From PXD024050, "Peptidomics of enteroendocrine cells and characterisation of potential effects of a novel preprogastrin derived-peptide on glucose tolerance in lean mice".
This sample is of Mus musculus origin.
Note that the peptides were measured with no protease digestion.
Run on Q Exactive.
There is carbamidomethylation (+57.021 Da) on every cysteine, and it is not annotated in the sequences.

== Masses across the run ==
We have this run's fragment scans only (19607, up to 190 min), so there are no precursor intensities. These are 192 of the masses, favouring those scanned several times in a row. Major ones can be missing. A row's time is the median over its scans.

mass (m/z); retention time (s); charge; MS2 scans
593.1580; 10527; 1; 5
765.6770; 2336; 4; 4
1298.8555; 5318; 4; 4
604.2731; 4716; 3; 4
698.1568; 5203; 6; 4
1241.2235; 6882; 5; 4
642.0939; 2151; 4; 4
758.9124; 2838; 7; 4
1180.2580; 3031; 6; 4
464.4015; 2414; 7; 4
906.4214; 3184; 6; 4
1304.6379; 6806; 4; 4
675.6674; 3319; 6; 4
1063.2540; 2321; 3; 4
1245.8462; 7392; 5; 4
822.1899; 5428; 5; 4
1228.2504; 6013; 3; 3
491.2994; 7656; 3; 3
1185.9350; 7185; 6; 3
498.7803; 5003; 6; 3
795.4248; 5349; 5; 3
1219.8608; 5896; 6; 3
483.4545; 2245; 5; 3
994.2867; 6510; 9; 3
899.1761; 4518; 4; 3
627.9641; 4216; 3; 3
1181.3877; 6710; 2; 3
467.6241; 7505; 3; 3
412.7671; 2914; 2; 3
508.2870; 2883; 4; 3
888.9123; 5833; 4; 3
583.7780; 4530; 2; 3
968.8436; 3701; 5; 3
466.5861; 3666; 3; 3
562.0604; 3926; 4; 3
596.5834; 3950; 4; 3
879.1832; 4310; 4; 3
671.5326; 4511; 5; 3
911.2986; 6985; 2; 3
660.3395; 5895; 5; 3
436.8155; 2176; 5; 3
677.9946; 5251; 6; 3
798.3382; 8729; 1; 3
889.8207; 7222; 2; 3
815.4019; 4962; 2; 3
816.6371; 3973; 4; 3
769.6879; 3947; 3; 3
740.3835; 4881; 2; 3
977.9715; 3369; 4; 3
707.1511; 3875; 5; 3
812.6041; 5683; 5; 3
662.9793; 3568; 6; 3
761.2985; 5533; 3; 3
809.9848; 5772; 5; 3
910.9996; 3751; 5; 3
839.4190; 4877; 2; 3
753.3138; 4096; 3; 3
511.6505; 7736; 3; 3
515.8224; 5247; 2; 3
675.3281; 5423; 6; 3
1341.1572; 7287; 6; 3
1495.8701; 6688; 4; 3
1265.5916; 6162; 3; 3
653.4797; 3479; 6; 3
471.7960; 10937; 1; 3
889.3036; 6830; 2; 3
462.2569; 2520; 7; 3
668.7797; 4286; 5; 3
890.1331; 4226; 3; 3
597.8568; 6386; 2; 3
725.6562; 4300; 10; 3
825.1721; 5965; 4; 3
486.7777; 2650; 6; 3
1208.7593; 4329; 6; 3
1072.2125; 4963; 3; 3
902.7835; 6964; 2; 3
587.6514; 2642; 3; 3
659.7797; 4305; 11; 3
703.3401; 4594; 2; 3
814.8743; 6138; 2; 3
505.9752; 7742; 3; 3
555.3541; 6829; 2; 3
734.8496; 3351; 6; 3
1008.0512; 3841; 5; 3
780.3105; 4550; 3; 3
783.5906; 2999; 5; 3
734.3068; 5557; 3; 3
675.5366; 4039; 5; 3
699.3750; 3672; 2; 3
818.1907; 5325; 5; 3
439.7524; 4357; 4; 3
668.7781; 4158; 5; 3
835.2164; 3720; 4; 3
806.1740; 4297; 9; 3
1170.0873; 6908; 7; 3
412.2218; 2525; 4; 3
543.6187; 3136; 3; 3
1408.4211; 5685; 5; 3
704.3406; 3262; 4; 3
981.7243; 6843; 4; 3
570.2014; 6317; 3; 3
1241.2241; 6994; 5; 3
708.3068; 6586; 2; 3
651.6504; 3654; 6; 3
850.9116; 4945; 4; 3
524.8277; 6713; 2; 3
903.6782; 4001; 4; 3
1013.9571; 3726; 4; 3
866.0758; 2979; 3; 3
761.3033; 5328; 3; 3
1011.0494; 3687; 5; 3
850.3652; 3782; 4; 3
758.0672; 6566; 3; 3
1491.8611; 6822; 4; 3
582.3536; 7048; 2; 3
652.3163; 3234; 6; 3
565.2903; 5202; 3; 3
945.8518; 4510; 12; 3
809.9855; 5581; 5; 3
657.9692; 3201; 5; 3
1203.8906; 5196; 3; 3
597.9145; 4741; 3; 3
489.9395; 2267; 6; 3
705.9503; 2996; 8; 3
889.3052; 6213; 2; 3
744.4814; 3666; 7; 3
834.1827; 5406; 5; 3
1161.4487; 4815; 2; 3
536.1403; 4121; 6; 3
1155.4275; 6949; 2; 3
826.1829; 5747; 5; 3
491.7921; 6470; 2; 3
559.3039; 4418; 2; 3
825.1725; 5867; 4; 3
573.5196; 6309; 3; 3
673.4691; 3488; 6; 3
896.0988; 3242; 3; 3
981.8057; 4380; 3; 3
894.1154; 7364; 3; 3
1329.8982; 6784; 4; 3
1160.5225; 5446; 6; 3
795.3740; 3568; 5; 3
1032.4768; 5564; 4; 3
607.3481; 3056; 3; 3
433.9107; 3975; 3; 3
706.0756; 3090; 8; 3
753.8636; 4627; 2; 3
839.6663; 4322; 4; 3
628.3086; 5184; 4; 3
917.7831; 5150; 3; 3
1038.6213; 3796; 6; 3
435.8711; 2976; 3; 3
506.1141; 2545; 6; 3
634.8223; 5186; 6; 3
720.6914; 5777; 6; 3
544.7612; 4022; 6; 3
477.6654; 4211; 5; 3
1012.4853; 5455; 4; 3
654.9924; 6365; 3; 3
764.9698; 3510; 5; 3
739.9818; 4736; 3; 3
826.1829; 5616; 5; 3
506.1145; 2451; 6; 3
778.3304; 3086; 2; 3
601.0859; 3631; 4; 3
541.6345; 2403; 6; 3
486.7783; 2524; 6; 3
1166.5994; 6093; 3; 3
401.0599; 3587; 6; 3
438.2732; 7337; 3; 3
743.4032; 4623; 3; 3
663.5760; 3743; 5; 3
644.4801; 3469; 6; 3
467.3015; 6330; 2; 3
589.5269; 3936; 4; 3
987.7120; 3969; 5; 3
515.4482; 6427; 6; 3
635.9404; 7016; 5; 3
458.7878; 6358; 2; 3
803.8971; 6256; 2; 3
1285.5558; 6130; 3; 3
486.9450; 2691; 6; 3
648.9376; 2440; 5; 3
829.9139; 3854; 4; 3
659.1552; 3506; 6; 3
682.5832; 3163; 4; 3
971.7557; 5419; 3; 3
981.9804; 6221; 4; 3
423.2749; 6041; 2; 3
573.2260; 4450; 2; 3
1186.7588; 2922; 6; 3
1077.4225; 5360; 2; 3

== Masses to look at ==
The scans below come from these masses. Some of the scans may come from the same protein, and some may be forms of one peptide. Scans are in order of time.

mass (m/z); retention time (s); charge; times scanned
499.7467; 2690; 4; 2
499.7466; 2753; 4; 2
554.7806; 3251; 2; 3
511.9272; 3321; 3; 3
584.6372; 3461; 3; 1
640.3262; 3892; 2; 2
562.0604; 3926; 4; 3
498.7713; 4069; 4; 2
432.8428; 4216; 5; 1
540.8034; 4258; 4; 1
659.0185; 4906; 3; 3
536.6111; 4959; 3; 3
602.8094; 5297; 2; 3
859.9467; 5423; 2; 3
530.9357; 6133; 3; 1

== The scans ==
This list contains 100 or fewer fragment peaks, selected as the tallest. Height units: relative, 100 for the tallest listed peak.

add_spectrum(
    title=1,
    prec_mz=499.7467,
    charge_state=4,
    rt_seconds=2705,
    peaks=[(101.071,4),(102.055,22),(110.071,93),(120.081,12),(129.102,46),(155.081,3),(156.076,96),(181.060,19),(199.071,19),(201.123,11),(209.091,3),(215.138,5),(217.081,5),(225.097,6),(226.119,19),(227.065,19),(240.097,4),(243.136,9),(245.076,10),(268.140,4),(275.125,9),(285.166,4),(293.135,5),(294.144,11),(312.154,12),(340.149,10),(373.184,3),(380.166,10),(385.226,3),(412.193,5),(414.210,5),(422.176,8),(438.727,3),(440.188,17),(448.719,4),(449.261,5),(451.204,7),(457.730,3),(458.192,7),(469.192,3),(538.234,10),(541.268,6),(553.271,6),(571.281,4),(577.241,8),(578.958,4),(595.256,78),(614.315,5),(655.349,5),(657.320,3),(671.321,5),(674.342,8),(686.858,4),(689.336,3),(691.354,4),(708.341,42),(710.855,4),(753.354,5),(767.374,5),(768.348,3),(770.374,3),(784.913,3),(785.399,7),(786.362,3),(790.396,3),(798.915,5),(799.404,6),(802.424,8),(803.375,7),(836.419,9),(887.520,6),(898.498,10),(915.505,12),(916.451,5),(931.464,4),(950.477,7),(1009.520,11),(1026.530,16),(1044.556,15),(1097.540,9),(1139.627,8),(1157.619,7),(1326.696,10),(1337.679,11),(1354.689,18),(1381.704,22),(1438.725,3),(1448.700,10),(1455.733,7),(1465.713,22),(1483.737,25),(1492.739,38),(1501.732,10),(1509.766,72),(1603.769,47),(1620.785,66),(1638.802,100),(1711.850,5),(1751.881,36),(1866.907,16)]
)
Ions assigned: y1+ +H 156.076 | y2+ +H 293.135 | y3+ +S 380.166 | y4+ +A 451.204 | y5+ +S 538.234 | y6+ +G 595.256 | y7+ +L 708.341 | y9+ +NK 950.477 | y10+ +F 1097.540 | y12+ +RQ 1381.704 | y12++ 691.354 | y13+ +Q 1509.766 | y14+ +E 1638.802 | y15+ +L 1751.881 | y15++++ 438.727 | y16+ +D 1866.907 | b2+ +ED 245.076 | y2-H2O+ 275.125 | y6-H2O+ 577.241 | y13-NH3+ 1492.739 | y14-H2O+ 1620.785 | b2-H2O+ 227.065 | b3-H2O+ 340.149 | b4-H2O+ 469.192 | b6-H2O+ 753.354 | a1+ 102.055 | a2+ 217.081 | internal SH 225.097 | internal QR 285.166 | internal EQR 414.210 | immonium Q 101.071 | immonium H 110.071 | immonium F 120.081
Match: EDLEQRQFNKLGSASHH
Reliability: 0.99

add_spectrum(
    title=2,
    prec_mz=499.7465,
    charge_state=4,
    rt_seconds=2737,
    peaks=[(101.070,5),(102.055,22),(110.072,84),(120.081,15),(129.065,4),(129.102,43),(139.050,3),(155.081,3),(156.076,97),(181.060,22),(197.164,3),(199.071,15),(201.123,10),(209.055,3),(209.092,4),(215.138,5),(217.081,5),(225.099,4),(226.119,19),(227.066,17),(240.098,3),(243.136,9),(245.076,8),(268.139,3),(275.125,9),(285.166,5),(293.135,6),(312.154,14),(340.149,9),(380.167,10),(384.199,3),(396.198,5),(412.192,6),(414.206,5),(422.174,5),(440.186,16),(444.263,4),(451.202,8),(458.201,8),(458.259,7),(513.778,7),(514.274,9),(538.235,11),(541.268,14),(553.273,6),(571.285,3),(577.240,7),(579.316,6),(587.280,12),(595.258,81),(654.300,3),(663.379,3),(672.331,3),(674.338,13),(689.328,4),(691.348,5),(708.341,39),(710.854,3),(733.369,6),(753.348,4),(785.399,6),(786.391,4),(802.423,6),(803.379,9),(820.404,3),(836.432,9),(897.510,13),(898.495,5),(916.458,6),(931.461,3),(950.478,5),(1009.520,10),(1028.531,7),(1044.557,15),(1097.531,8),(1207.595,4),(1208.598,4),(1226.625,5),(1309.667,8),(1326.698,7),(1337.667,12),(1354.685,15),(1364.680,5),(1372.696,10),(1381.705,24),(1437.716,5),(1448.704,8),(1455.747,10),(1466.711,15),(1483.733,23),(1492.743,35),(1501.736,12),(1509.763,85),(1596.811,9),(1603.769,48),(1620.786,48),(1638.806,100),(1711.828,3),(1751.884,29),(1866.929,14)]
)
Same precursor as scan 1. Shared peaks include that scan's y6+, y7+, y9+, y12+, y13+, y14+, y15+ and y16+.
Ions assigned: y1+ +H 156.076 | y2+ +H 293.135 | y3+ +S 380.167 | y4+ +A 451.202 | y5+ +S 538.235 | y6+ +G 595.258 | y7+ +L 708.341 | y8+ +K 836.432 | y9+ +N 950.478 | y12+ +RQF 1381.705 | y13+ +Q 1509.763 | y14+ +E 1638.806 | y15+ +L 1751.884 | y16+ +D 1866.929 | b2+ +ED 245.076 | y2-H2O+ 275.125 | y11-H2O+ 1207.595 | y12-NH3+ 1364.680 | y13-NH3+ 1492.743 | y14-H2O+ 1620.786 | b2-H2O+ 227.066 | b3-H2O+ 340.149 | b6-H2O+ 753.348 | a1+ 102.055 | a2+ 217.081 | internal SH 225.099 | internal QR 285.166 | internal EQR-H2O 396.198 | internal EQR 414.206 | immonium Q 101.070 | immonium H 110.072 | immonium F 120.081 | y11-H2O+ isotope 1208.598
Match: EDLEQRQFNKLGSASHH
Reliability: 0.99

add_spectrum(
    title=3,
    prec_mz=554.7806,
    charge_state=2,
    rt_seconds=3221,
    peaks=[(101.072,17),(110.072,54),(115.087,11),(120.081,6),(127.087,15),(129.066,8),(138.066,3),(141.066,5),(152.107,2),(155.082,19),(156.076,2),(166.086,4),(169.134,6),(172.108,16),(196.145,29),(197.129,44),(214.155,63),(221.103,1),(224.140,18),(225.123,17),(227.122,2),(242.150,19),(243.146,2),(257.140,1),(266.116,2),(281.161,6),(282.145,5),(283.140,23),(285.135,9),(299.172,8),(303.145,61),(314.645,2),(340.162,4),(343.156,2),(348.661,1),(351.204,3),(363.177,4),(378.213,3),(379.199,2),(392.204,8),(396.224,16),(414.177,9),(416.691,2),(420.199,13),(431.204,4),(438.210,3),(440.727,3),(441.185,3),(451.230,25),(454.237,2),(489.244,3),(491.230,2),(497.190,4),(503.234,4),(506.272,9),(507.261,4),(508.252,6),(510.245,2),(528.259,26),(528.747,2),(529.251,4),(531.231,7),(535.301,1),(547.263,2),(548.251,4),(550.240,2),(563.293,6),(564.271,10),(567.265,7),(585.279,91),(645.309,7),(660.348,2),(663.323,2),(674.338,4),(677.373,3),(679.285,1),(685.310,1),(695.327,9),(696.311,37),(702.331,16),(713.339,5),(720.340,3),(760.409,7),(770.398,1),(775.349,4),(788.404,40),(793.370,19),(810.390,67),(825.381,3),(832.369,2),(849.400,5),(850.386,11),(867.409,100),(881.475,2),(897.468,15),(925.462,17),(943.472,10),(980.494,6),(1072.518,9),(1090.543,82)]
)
Ions assigned: y1+ +F 166.086 | y2+ +H 303.145 | y3+ +Q 431.204 | y4+ +P 528.259 | y5+ +G 585.279 | y6+ +Q 713.339 | y7+ +P 810.390 | y8+ +G 867.409 | y9+ +L 980.494 | b2+ +QL 242.150 | b3+ +G 299.172 | b4+ +P 396.224 | b9+ 943.472 | y2-H2O+ 285.135 | y3-NH3+ 414.177 | y4-H2O+ 510.245 | y6-NH3+ 696.311 | y6-NH3++ 348.661 | y7-NH3+ 793.370 | y8-NH3+ 850.386 | b2-H2O+ 224.140 | b2-NH3+ 225.123 | b3-H2O+ 281.161 | b3-NH3+ 282.145 | b4-H2O+ 378.213 | b4-NH3+ 379.199 | b5-H2O+ 506.272 | b5-NH3+ 507.261 | b6-H2O+ 563.293 | b7-H2O+ 660.348 | b8-H2O+ 788.404 | b9-H2O+ 925.462 | a1+ 101.072 | a2+ 214.155 | internal GP-CO 127.087 | internal GP 155.082 | internal GPQ 283.140 | internal GPQG 340.162 | internal PQH 363.177 | internal GPQH 420.199 | internal PQGPQ 508.252 | internal PQGPQH 645.309 | immonium H 110.072 | immonium F 120.081
Match: QLGPQGPQHF
Reliability: 0.99

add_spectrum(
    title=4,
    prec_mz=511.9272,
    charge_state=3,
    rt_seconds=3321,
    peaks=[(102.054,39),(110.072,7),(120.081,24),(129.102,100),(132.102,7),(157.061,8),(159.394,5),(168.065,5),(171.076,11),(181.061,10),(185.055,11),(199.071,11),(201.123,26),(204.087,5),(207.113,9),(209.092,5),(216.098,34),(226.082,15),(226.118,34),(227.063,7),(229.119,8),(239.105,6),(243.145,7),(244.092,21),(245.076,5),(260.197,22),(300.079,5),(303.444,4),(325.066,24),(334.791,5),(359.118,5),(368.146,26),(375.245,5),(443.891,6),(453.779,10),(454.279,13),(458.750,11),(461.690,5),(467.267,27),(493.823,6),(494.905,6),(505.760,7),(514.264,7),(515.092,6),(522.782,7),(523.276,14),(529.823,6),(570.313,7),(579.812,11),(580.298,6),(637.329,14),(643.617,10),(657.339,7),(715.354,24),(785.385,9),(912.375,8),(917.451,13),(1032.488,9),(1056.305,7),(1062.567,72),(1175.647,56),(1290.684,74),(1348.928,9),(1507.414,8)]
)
Ions assigned: y1+ +L 132.102 | y2+ +K 260.197 | y7++ 467.267 | y8+ +E 1062.567 | y9+ +L 1175.647 | y10+ +D 1290.684 | b2+ +NE 244.092 | b3+ +D 359.118 | y7-NH3++ 458.750 | y8-H2O++ 522.782 | y8-NH3++ 523.276 | y9-NH3++ 579.812 | y10-NH3++ 637.329 | b2-H2O+ 226.082 | b2-NH3+ 227.063 | a2+ 216.098 | internal DL-CO 201.123 | internal DL 229.119 | internal NK 243.145 | internal ED 245.076 | immonium E 102.054 | immonium F 120.081
Match: NEDLEQRQFNKL
Reliability: 0.99

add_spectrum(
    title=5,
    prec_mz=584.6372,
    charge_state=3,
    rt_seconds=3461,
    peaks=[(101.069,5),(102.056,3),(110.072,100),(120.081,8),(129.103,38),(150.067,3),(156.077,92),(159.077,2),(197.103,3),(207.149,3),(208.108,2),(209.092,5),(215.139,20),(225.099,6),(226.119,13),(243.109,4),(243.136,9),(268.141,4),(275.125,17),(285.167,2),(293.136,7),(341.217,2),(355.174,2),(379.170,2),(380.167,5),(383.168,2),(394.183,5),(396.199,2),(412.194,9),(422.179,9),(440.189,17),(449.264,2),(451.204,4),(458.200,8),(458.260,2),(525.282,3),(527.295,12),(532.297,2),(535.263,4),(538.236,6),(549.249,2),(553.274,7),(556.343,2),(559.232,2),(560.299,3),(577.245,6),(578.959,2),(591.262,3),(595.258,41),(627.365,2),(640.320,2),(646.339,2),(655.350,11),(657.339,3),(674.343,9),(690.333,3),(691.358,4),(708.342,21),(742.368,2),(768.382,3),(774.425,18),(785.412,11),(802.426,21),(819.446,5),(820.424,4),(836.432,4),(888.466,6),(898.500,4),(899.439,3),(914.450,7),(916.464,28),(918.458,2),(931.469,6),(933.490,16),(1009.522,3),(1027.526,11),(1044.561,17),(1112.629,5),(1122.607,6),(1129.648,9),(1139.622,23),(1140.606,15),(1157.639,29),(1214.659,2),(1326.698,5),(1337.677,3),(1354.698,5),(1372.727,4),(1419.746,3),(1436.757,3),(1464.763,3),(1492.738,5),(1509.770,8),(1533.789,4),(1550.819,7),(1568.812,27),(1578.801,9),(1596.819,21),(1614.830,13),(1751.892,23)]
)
Compared with scan 2, the neutral mass is about 244.07 Da lighter. The peaks in common include that scan's y2+, y3+, y4+, y5+, y6+, y7+, y8+ and y13+.
Ions assigned: y1+ +H 156.077 | y2+ +H 293.136 | y3+ +S 380.167 | y4+ +A 451.204 | y5+ +S 538.236 | y6+ +G 595.258 | y7+ +L 708.342 | y8+ +K 836.432 | y12++ 691.358 | y13+ +Q 1509.770 | b2+ +LE 243.136 | b4+ +QR 527.295 | b5+ +Q 655.350 | b6+ +F 802.426 | b7+ +N 916.464 | b8+ +K 1044.561 | b9+ +L 1157.639 | b10+ +G 1214.659 | b12+ +SA 1372.727 | b14+ +SH 1596.819 | y2-H2O+ 275.125 | y6-H2O+ 577.245 | y7-H2O+ 690.333 | y13-NH3+ 1492.738 | b7-NH3+ 899.439 | b8-NH3+ 1027.526 | b9-H2O+ 1139.622 | b9-NH3+ 1140.606 | b14-H2O+ 1578.801 | a2+ 215.139 | a6+ 774.425 | a7+ 888.466 | a9+ 1129.648 | p-NH3+++ 578.959 | p+ 1751.892 | internal SA 159.077 | internal SH-CO 197.103 | internal SH 225.099 | internal QR 285.167 | internal SASH 383.168 | immonium Q 101.069 | immonium E 102.056 | immonium H 110.072 | immonium F 120.081
Match: LEQRQFNKLGSASHH
Reliability: 0.99

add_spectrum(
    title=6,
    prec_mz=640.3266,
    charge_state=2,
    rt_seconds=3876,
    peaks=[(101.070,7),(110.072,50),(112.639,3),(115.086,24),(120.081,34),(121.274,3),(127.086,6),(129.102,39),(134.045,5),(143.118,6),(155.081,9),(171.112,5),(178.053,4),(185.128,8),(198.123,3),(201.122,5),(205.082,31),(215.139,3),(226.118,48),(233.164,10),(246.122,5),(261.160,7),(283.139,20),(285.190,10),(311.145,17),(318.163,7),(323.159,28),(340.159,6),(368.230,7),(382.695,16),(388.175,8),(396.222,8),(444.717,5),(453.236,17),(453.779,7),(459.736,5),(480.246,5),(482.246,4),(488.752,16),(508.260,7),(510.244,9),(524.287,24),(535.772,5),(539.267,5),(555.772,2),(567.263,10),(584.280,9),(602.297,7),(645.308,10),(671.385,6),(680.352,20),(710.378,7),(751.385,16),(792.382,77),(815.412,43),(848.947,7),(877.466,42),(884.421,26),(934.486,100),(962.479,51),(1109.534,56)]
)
Ions assigned: y1+ +D 134.045 | y2+ +A 205.082 | y3+ +I 318.163 | y8+ 884.421 | y10+ +PQ 1109.534 | b2+ +LG 171.112 | b4+ +PQ 396.222 | b8+ 815.412 | b9+ +F 962.479 | y5-H2O+ 584.280 | a2+ 143.118 | a4+ 368.230 | a9+ 934.486 | internal GPQ 283.139 | internal GPQG 340.159 | internal PQHF 510.244 | internal PQGPQH 645.308 | immonium Q 101.070 | immonium H 110.072 | immonium F 120.081
Match: LGPQGPQHFIAD
Reliability: 0.99

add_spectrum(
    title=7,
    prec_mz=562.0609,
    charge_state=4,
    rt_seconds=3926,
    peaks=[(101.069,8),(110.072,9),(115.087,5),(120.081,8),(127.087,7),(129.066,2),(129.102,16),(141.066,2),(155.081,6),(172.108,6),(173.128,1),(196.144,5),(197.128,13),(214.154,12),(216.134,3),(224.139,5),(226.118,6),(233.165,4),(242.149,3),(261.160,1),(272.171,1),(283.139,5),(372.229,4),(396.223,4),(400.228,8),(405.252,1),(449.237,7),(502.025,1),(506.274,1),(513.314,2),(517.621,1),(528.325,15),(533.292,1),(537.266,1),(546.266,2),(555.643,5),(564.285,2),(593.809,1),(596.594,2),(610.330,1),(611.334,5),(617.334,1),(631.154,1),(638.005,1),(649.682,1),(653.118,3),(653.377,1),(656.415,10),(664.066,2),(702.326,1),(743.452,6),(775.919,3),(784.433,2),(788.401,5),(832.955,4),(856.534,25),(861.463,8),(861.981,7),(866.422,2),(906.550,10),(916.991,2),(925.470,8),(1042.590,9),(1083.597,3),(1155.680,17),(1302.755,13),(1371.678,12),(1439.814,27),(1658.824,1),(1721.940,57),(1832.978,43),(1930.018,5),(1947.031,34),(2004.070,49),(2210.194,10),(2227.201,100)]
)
Against scan 3, the neutral mass is about 1136.67 Da heavier. Recurring here: that scan's b2+ and b4+. Moved by the same mass: scan 3's y1+ to 1302.755 (y11+ here), y2+ to 1439.814 (y12+ here), y5+ to 1721.940 (y15+ here), y7+ to 1947.031 (y17+ here), y8+ to 2004.070 (y18+ here).
Ions assigned: y2+ +RP 272.171 | y3+ +Q 400.228 | y4+ +K 528.325 | y5+ +K 656.415 | y6+ +S 743.452 | y6++ 372.229 | y7+ +L 856.534 | y9+ +AD 1042.590 | y10+ +I 1155.680 | y11+ +F 1302.755 | y12+ +H 1439.814 | y13++ +Q 784.433 | y14++ +P 832.955 | y14+++ 555.643 | y15+ +G 1721.940 | y15++ 861.463 | y16+++ +Q 617.334 | y17+ +P 1947.031 | y17+++ 649.682 | y18+ +G 2004.070 | b2+ +QL 242.149 | b4+ +GP 396.223 | y13-NH3++ 775.919 | y16-NH3+ 1832.978 | y16-NH3++ 916.991 | y17-NH3+ 1930.018 | b2-H2O+ 224.139 | b5-H2O+ 506.274 | b6-NH3+ 564.285 | b8-H2O+ 788.401 | b9-H2O+ 925.470 | b10-NH3++ 537.266 | b11-NH3++ 593.809 | b13-H2O+ 1371.678 | a1+ 101.069 | a2+ 214.154 | internal GP-CO 127.087 | internal GP 155.081 | internal SK 216.134 | internal PQ 226.118 | internal FI-CO 233.165 | internal FI 261.160 | internal GPQ 283.139 | immonium H 110.072 | immonium F 120.081
Match: QLGPQGPQHFIADLSKKQRP
Reliability: 0.99

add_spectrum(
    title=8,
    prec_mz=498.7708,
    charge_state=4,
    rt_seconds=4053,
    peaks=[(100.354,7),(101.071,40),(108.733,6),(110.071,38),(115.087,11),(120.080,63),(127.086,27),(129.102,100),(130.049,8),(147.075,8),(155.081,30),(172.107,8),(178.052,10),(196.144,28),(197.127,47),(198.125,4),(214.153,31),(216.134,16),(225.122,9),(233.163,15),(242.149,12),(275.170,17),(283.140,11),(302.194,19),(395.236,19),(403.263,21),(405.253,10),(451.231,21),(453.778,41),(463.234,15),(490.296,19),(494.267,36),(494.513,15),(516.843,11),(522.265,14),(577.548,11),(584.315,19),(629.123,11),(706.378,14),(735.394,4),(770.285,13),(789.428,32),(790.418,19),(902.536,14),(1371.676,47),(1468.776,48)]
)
Relative to scan 7, this peptide measures about 253.16 Da lighter. The peaks in common include scan 7's b2+. Moved by the same mass, divided by the ion's charge: scan 7's y4+ to 275.170 (y2+ here), y5+ to 403.263 (y3+ here), y6+ to 490.296 (y4+ here), y10+ to 902.536 (y8+ here), y14++ to 706.378 (y12++ here).
Ions assigned: y1+ +Q 147.075 | y2+ +K 275.170 | y3+ +K 403.263 | y4+ +S 490.296 | y5++ +L 302.194 | y8+ +IAD 902.536 | y12++ 706.378 | y13+ +G 1468.776 | y16+++ +GPQ 584.315 | b2+ +QL 242.149 | y1-NH3+ 130.049 | y14-NH3++ 790.418 | b2-NH3+ 225.122 | b9-H2O++ 463.234 | b13-H2O+ 1371.676 | a1+ 101.071 | a2+ 214.153 | p-H2O++++ 494.267 | p-NH3++++ 494.513 | internal GP-CO 127.086 | internal GP 155.081 | internal SK 216.134 | internal GPQ 283.140 | immonium H 110.071 | immonium F 120.080
Match: QLGPQGPQHFIADLSKKQ
Reliability: 0.99

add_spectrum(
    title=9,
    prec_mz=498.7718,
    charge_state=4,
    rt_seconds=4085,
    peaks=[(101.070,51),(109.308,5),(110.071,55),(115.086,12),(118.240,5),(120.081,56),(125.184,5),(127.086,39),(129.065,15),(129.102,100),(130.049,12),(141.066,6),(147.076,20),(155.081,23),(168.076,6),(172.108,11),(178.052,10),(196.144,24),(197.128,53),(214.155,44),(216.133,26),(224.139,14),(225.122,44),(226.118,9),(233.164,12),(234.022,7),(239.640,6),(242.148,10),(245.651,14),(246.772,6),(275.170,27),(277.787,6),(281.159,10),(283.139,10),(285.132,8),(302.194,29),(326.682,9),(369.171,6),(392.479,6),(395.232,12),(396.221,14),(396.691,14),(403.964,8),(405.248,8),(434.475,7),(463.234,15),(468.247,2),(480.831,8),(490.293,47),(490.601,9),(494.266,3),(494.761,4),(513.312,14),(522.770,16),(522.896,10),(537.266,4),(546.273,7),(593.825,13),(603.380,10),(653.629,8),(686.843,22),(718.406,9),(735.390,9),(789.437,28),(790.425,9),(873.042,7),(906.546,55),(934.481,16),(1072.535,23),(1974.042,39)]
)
Same precursor as scan 8. Recurring here: scan 8's b2+, y1+, y2+, y4+ and y5++.
Ions assigned: y1+ +Q 147.076 | y2+ +K 275.170 | y4+ +SK 490.293 | y4++ 245.651 | y5+ +L 603.380 | y5++ 302.194 | y6+ +D 718.406 | y7+ +A 789.437 | y7++ 395.232 | y10++ +HFI 593.825 | b2+ +QL 242.148 | b4+ +GP 396.221 | y1-H2O+ 129.065 | y1-NH3+ 130.049 | b2-H2O+ 224.139 | b2-NH3+ 225.122 | b3-H2O+ 281.159 | b9-H2O++ 463.234 | b10-H2O+ 1072.535 | b10-NH3++ 537.266 | b13-NH3++ 686.843 | a1+ 101.070 | a2+ 214.155 | p-H2O++++ 494.266 | internal GP-CO 127.086 | internal GP 155.081 | internal SK 216.133 | internal PQ 226.118 | internal GPQ 283.139 | internal HF 285.132 | immonium H 110.071 | immonium F 120.081
Match: QLGPQGPQHFIADLSKKQ
Reliability: 0.99

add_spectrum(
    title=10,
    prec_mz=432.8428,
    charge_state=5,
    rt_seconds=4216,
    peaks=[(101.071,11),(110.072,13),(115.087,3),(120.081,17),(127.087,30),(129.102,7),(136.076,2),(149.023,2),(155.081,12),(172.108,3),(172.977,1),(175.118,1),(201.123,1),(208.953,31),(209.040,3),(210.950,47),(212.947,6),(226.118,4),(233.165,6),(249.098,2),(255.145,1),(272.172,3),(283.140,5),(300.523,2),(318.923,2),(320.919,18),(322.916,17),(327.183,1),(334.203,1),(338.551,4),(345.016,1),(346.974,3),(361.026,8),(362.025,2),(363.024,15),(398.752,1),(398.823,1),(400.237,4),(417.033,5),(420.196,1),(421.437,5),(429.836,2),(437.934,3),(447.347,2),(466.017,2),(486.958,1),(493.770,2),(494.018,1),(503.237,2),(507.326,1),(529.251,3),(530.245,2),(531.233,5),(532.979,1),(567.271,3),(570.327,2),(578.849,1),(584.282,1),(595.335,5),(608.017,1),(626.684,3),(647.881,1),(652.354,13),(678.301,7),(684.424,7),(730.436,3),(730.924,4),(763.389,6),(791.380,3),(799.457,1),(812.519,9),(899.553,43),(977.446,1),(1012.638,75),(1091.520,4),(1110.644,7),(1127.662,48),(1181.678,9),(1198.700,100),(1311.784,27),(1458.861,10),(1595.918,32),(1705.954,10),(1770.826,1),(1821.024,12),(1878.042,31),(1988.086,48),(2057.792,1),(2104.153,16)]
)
Ions assigned: y1+ +R 175.118 | y2+ +P 272.172 | y5+ +KQR 684.424 | y6+ +K 812.519 | y7+ +S 899.553 | y7+++ 300.523 | y8+ +L 1012.638 | y9+ +D 1127.662 | y10+ +A 1198.700 | y10+++ 400.237 | y11+ +I 1311.784 | y11+++ 437.934 | y12+ +F 1458.861 | y12+++ 486.958 | y13+ +H 1595.918 | y15+ +PQ 1821.024 | y16+ +G 1878.042 | y16+++ 626.684 | y18^5 +PQ 421.437 | b2+ +GP 155.081 | b3+ +Q 283.140 | y5-NH3++ 334.203 | y9-NH3+ 1110.644 | y10-NH3+ 1181.678 | y11-NH3++ 647.881 | y14-H2O+ 1705.954 | y17-H2O+ 1988.086 | a2+ 127.087 | a3+ 255.145 | internal LS 201.123 | internal PQ 226.118 | internal GPQH 420.196 | immonium Q 101.071 | immonium H 110.072 | immonium F 120.081
Match: GPQGPQHFIADLSKKQRPR
Reliability: 0.99

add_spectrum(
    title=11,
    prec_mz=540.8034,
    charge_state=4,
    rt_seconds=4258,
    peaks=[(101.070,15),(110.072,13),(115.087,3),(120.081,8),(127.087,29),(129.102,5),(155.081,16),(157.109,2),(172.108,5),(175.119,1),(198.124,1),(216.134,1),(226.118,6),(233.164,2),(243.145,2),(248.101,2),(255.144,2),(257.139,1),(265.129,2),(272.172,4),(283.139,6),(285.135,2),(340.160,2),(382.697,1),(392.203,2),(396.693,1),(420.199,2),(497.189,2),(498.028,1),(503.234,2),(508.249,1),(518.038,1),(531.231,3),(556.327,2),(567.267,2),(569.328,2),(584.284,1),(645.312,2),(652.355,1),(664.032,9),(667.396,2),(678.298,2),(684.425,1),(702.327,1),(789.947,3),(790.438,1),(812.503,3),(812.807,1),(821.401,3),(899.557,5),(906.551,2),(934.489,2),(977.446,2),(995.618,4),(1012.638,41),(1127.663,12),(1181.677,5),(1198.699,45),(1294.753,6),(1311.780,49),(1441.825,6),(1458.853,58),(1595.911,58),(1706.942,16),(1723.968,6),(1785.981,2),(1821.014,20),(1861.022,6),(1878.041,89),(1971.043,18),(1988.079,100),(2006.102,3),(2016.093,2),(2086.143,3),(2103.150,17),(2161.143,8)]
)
Same neutral mass as scan 10, at another charge. The peaks in common include scan 10's y8+, y9+, y10+, y11+, y12+, y13+, y15+ and y16+.
Ions assigned: y1+ +R 175.119 | y2+ +P 272.172 | y4+ +QR 556.327 | y5+ +K 684.425 | y7+ +SK 899.557 | y8+ +L 1012.638 | y9+ +D 1127.663 | y10+ +A 1198.699 | y11+ +I 1311.780 | y12+ +F 1458.853 | y13+ +H 1595.911 | y14+ +Q 1723.968 | y15+ +P 1821.014 | y16+ +G 1878.041 | y17+ +Q 2006.102 | y18+ +P 2103.150 | b2+ +GP 155.081 | b3+ +Q 283.139 | b4+ +G 340.160 | b7+ +PQH 702.327 | y1-H2O+ 157.109 | y5-NH3+ 667.396 | y8-NH3+ 995.618 | y10-NH3+ 1181.677 | y11-NH3+ 1294.753 | y12-NH3+ 1441.825 | y13-NH3++ 789.947 | y14-NH3+ 1706.942 | y16-NH3+ 1861.022 | y17-H2O+ 1988.079 | y18-NH3+ 2086.143 | b3-H2O+ 265.129 | a2+ 127.087 | a3+ 255.144 | internal PQ-CO 198.124 | internal SK 216.134 | internal PQ 226.118 | internal HF-CO 257.139 | internal HF 285.135 | internal GPQH 420.199 | internal PQGPQ 508.249 | internal PQGPQH 645.312 | immonium Q 101.070 | immonium H 110.072 | immonium F 120.081
Match: GPQGPQHFIADLSKKQRPR
Reliability: 0.90

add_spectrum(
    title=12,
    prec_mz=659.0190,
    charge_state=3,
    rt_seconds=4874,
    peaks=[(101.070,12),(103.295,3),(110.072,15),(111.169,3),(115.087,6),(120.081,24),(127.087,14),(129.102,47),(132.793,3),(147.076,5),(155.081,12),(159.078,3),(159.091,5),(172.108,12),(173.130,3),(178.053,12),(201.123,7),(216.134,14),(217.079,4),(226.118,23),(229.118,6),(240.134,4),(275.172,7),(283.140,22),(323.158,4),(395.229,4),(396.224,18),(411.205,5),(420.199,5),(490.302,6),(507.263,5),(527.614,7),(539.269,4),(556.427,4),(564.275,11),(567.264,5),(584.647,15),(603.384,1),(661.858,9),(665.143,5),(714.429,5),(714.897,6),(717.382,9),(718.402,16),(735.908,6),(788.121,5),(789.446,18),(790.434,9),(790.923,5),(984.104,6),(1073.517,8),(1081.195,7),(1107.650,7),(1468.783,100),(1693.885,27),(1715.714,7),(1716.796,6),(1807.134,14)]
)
Against scan 8, the neutral mass is about 17.02 Da lighter. Recurring here: that scan's y1+, y2+, y4+ and y13+.
Ions assigned: y1+ +Q 147.076 | y2+ +K 275.172 | y4+ +SK 490.302 | y5+ +L 603.384 | y6+ +D 718.402 | y7+ +A 789.446 | y7++ 395.229 | y13+ 1468.783 | y15+ +PQ 1693.885 | b5+ 507.263 | b6+ +G 564.275 | b10+ 1073.517 | internal GPQ 283.140 | internal LGPQ 396.224 | internal GPQH 420.199 | immonium Q 101.070 | immonium H 110.072 | immonium F 120.081
Match: (pyro)-QLGPQGPQHFIADLSKKQ
Reliability: 0.99

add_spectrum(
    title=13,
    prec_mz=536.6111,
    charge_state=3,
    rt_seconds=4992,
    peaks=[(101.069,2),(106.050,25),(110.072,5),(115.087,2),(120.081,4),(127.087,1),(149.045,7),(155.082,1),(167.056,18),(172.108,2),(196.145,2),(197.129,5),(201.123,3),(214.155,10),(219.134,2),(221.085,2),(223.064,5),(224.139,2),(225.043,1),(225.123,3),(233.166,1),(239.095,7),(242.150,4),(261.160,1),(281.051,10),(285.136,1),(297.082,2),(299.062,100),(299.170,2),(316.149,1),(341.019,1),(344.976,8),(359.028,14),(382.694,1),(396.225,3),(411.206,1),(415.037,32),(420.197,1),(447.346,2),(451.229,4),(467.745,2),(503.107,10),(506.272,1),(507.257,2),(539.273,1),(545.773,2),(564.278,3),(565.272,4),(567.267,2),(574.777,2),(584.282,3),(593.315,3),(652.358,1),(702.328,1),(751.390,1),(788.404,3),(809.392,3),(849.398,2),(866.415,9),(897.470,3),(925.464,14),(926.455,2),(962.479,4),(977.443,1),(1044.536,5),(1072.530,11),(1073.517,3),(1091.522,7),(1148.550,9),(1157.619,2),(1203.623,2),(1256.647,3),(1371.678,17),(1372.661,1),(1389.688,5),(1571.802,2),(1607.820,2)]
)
Relative to scan 9, the neutral mass is about 384.25 Da lighter. Shared peaks include scan 9's b2+ and b4+. Moved by the same mass: that scan's y4+ to 106.050 (y1+ here), y5+ to 219.134 (y2+ here).
Ions assigned: y1+ +S 106.050 | y2+ +L 219.134 | b2+ +QL 242.150 | b3+ +G 299.170 | b4+ +P 396.225 | b10++ 545.773 | b11+ +I 1203.623 | b13+ +AD 1389.688 | y2-H2O+ 201.123 | y3-H2O+ 316.149 | b2-H2O+ 224.139 | b2-NH3+ 225.123 | b5-H2O+ 506.272 | b5-NH3+ 507.257 | b6-NH3+ 564.278 | b8-H2O+ 788.404 | b9-H2O+ 925.464 | b9-NH3+ 926.455 | b10-H2O+ 1072.530 | b10-NH3+ 1073.517 | b11-H2O++ 593.315 | b12-H2O+ 1256.647 | b13-H2O+ 1371.678 | b13-NH3+ 1372.661 | a1+ 101.069 | a2+ 214.155 | p+ 1607.820 | internal GPQH 420.197 | immonium H 110.072 | immonium F 120.081
Match: QLGPQGPQHFIADLS
Reliability: 0.99

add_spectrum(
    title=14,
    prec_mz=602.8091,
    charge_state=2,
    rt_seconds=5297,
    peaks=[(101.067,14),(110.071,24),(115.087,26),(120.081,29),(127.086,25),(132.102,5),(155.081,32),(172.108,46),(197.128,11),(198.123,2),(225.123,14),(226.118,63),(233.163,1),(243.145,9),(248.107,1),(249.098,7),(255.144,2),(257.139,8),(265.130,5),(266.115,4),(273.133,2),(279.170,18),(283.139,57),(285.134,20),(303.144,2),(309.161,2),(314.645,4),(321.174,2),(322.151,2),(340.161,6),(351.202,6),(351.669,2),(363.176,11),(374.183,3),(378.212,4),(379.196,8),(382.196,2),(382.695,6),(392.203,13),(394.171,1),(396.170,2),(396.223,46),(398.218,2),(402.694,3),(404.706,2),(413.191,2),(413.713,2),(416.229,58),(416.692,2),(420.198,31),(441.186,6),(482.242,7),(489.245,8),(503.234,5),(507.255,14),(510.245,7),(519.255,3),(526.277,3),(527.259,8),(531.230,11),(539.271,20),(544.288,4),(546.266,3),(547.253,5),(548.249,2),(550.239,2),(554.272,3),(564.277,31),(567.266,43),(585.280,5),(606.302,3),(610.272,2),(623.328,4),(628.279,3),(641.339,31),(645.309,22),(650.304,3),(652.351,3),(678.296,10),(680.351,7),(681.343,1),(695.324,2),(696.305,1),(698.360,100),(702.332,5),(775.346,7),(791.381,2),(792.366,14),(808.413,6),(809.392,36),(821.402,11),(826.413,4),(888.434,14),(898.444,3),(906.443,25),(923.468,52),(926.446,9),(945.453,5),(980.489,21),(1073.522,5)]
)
Compared with scan 12, this peptide measures about 770.43 Da lighter. The peaks in common include that scan's b5+, b6+ and b10+. Shifted by that mass: that scan's y13+ to 698.360 (y6+ here), y15+ to 923.468 (y8+ here).
Ions assigned: y1+ +I 132.102 | y2+ +F 279.170 | y3+ +H 416.229 | y4+ +Q 544.288 | y5+ +P 641.339 | y5++ 321.174 | y6+ +G 698.360 | y7+ +Q 826.413 | y7++ 413.713 | y8+ +P 923.468 | y9+ +G 980.489 | b2+ +(pyro)-QL 225.123 | b4+ +GP 379.196 | b5+ +Q 507.255 | b6+ +G 564.277 | b9+ +PQH 926.446 | b10+ +F 1073.522 | y3-H2O+ 398.218 | y4-H2O+ 526.277 | y4-NH3+ 527.259 | y7-NH3+ 809.392 | y8-NH3+ 906.443 | b5-H2O+ 489.245 | b6-H2O+ 546.266 | b6-NH3+ 547.253 | a2+ 197.128 | a4+ 351.202 | internal GP-CO 127.086 | internal GP 155.081 | internal PQ-CO 198.123 | internal PQ 226.118 | internal HF-CO 257.139 | internal GPQ 283.139 | internal HF 285.134 | internal GPQG 340.161 | internal PQH 363.176 | internal LGPQ 396.223 | internal QHF 413.191 | internal GPQH 420.198 | internal PQHF 510.245 | internal PQGPQH 645.309 | immonium H 110.071 | immonium F 120.081
Match: (pyro)-QLGPQGPQHFI
Reliability: 0.99

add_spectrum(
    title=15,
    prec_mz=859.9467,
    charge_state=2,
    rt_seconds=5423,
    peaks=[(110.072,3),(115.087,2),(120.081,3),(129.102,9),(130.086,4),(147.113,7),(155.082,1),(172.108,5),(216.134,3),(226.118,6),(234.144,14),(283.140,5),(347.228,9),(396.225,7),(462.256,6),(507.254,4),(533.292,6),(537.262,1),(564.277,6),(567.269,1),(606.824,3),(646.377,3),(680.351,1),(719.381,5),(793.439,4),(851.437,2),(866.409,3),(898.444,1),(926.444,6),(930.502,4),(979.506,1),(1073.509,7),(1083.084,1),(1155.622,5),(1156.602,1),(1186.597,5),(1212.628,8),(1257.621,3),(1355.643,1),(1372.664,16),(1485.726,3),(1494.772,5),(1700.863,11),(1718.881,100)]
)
Relative to scan 12, the neutral mass is about 256.16 Da lighter. The peaks in common include that scan's b5+, b6+ and b10+. Shifted by that mass: scan 12's y4+ to 234.144 (y2+ here), y5+ to 347.228 (y3+ here), y6+ to 462.256 (y4+ here), y7+ to 533.292 (y5+ here), y13+ to 1212.628 (y11+ here).
Ions assigned: y1+ +K 147.113 | y2+ +S 234.144 | y3+ +L 347.228 | y4+ +D 462.256 | y5+ +A 533.292 | y6+ +I 646.377 | y7+ +F 793.439 | y8+ +H 930.502 | y10+ +PQ 1155.622 | y11+ +G 1212.628 | y11++ 606.824 | y13++ +PQ 719.381 | y14+ +G 1494.772 | b5+ 507.254 | b6+ +G 564.277 | b9+ +PQH 926.444 | b10+ +F 1073.509 | b10++ 537.262 | b11+ +I 1186.597 | b12+ +A 1257.621 | b13+ +D 1372.664 | b14+ +L 1485.726 | y1-H2O+ 129.102 | y1-NH3+ 130.086 | y2-H2O+ 216.134 | b13-NH3+ 1355.643 | p-NH3++ 851.437 | p+ 1718.881 | internal GP 155.082 | internal PQ 226.118 | internal GPQ 283.140 | internal LGPQ 396.225 | immonium H 110.072 | immonium F 120.081
Match: (pyro)-QLGPQGPQHFIADLSK
Reliability: 0.99

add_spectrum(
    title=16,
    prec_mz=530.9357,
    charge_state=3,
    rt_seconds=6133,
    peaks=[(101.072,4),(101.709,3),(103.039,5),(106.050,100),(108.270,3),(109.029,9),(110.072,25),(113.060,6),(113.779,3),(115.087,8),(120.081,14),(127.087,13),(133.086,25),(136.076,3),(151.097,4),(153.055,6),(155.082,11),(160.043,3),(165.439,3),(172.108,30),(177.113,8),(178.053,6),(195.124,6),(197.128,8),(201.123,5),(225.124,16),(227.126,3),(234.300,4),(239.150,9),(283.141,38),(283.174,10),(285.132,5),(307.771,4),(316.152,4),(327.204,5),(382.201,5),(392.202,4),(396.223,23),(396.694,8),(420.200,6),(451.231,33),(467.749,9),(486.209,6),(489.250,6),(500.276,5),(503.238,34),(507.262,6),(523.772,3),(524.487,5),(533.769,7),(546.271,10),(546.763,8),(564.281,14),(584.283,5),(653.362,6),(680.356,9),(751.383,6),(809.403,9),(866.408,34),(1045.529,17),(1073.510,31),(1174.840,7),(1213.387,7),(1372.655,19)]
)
Compared with scan 13, the neutral mass is about 17.03 Da lighter. Recurring here: scan 13's y1+. Moved by the same mass: that scan's b2+ to 225.124, b13+ to 1372.655.
Ions assigned: y1+ +S 106.050 | b2+ +(pyro)-QL 225.124 | b5+ +GPQ 507.262 | b6+ +G 564.281 | b10+ 1073.510 | b13+ +IAD 1372.655 | y2-H2O+ 201.123 | y3-H2O+ 316.152 | y5-H2O+ 500.276 | y10-H2O++ 533.769 | b5-H2O+ 489.250 | b6-H2O+ 546.271 | a2+ 197.128 | a10+ 1045.529 | internal GPQ 283.141 | internal LGPQ 396.223 | internal GPQH 420.200 | immonium Q 101.072 | immonium H 110.072 | immonium F 120.081
Match: (pyro)-QLGPQGPQHFIADLS
Reliability: 0.90

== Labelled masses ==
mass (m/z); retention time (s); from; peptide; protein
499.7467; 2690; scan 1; EDLEQRQFNKLGSASHH; Gast
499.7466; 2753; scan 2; EDLEQRQFNKLGSASHH; Gast
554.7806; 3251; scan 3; QLGPQGPQHF; Gast
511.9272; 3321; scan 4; NEDLEQRQFNKL; Gast
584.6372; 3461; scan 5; LEQRQFNKLGSASHH; Gast
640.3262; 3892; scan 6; LGPQGPQHFIAD; Gast
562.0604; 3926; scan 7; QLGPQGPQHFIADLSKKQRP; Gast
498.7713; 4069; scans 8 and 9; QLGPQGPQHFIADLSKKQ; Gast
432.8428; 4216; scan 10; GPQGPQHFIADLSKKQRPR; Gast
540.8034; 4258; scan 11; GPQGPQHFIADLSKKQRPR; Gast
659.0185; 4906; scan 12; (pyro)-QLGPQGPQHFIADLSKKQ; Gast
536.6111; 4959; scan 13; QLGPQGPQHFIADLS; Gast
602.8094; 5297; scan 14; (pyro)-QLGPQGPQHFI; Gast
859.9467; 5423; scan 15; (pyro)-QLGPQGPQHFIADLSK; Gast
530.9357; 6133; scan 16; (pyro)-QLGPQGPQHFIADLS; Gast

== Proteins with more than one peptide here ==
- Scans 1, 2, 3, 4, 5, 6, 7, 8, 9, 10, 11, 12, 13, 14, 15 and 16: 11 peptides of Gastrin (Gast, P48757). These scans cover residues 39-56 and 59-79 of its 101 residues.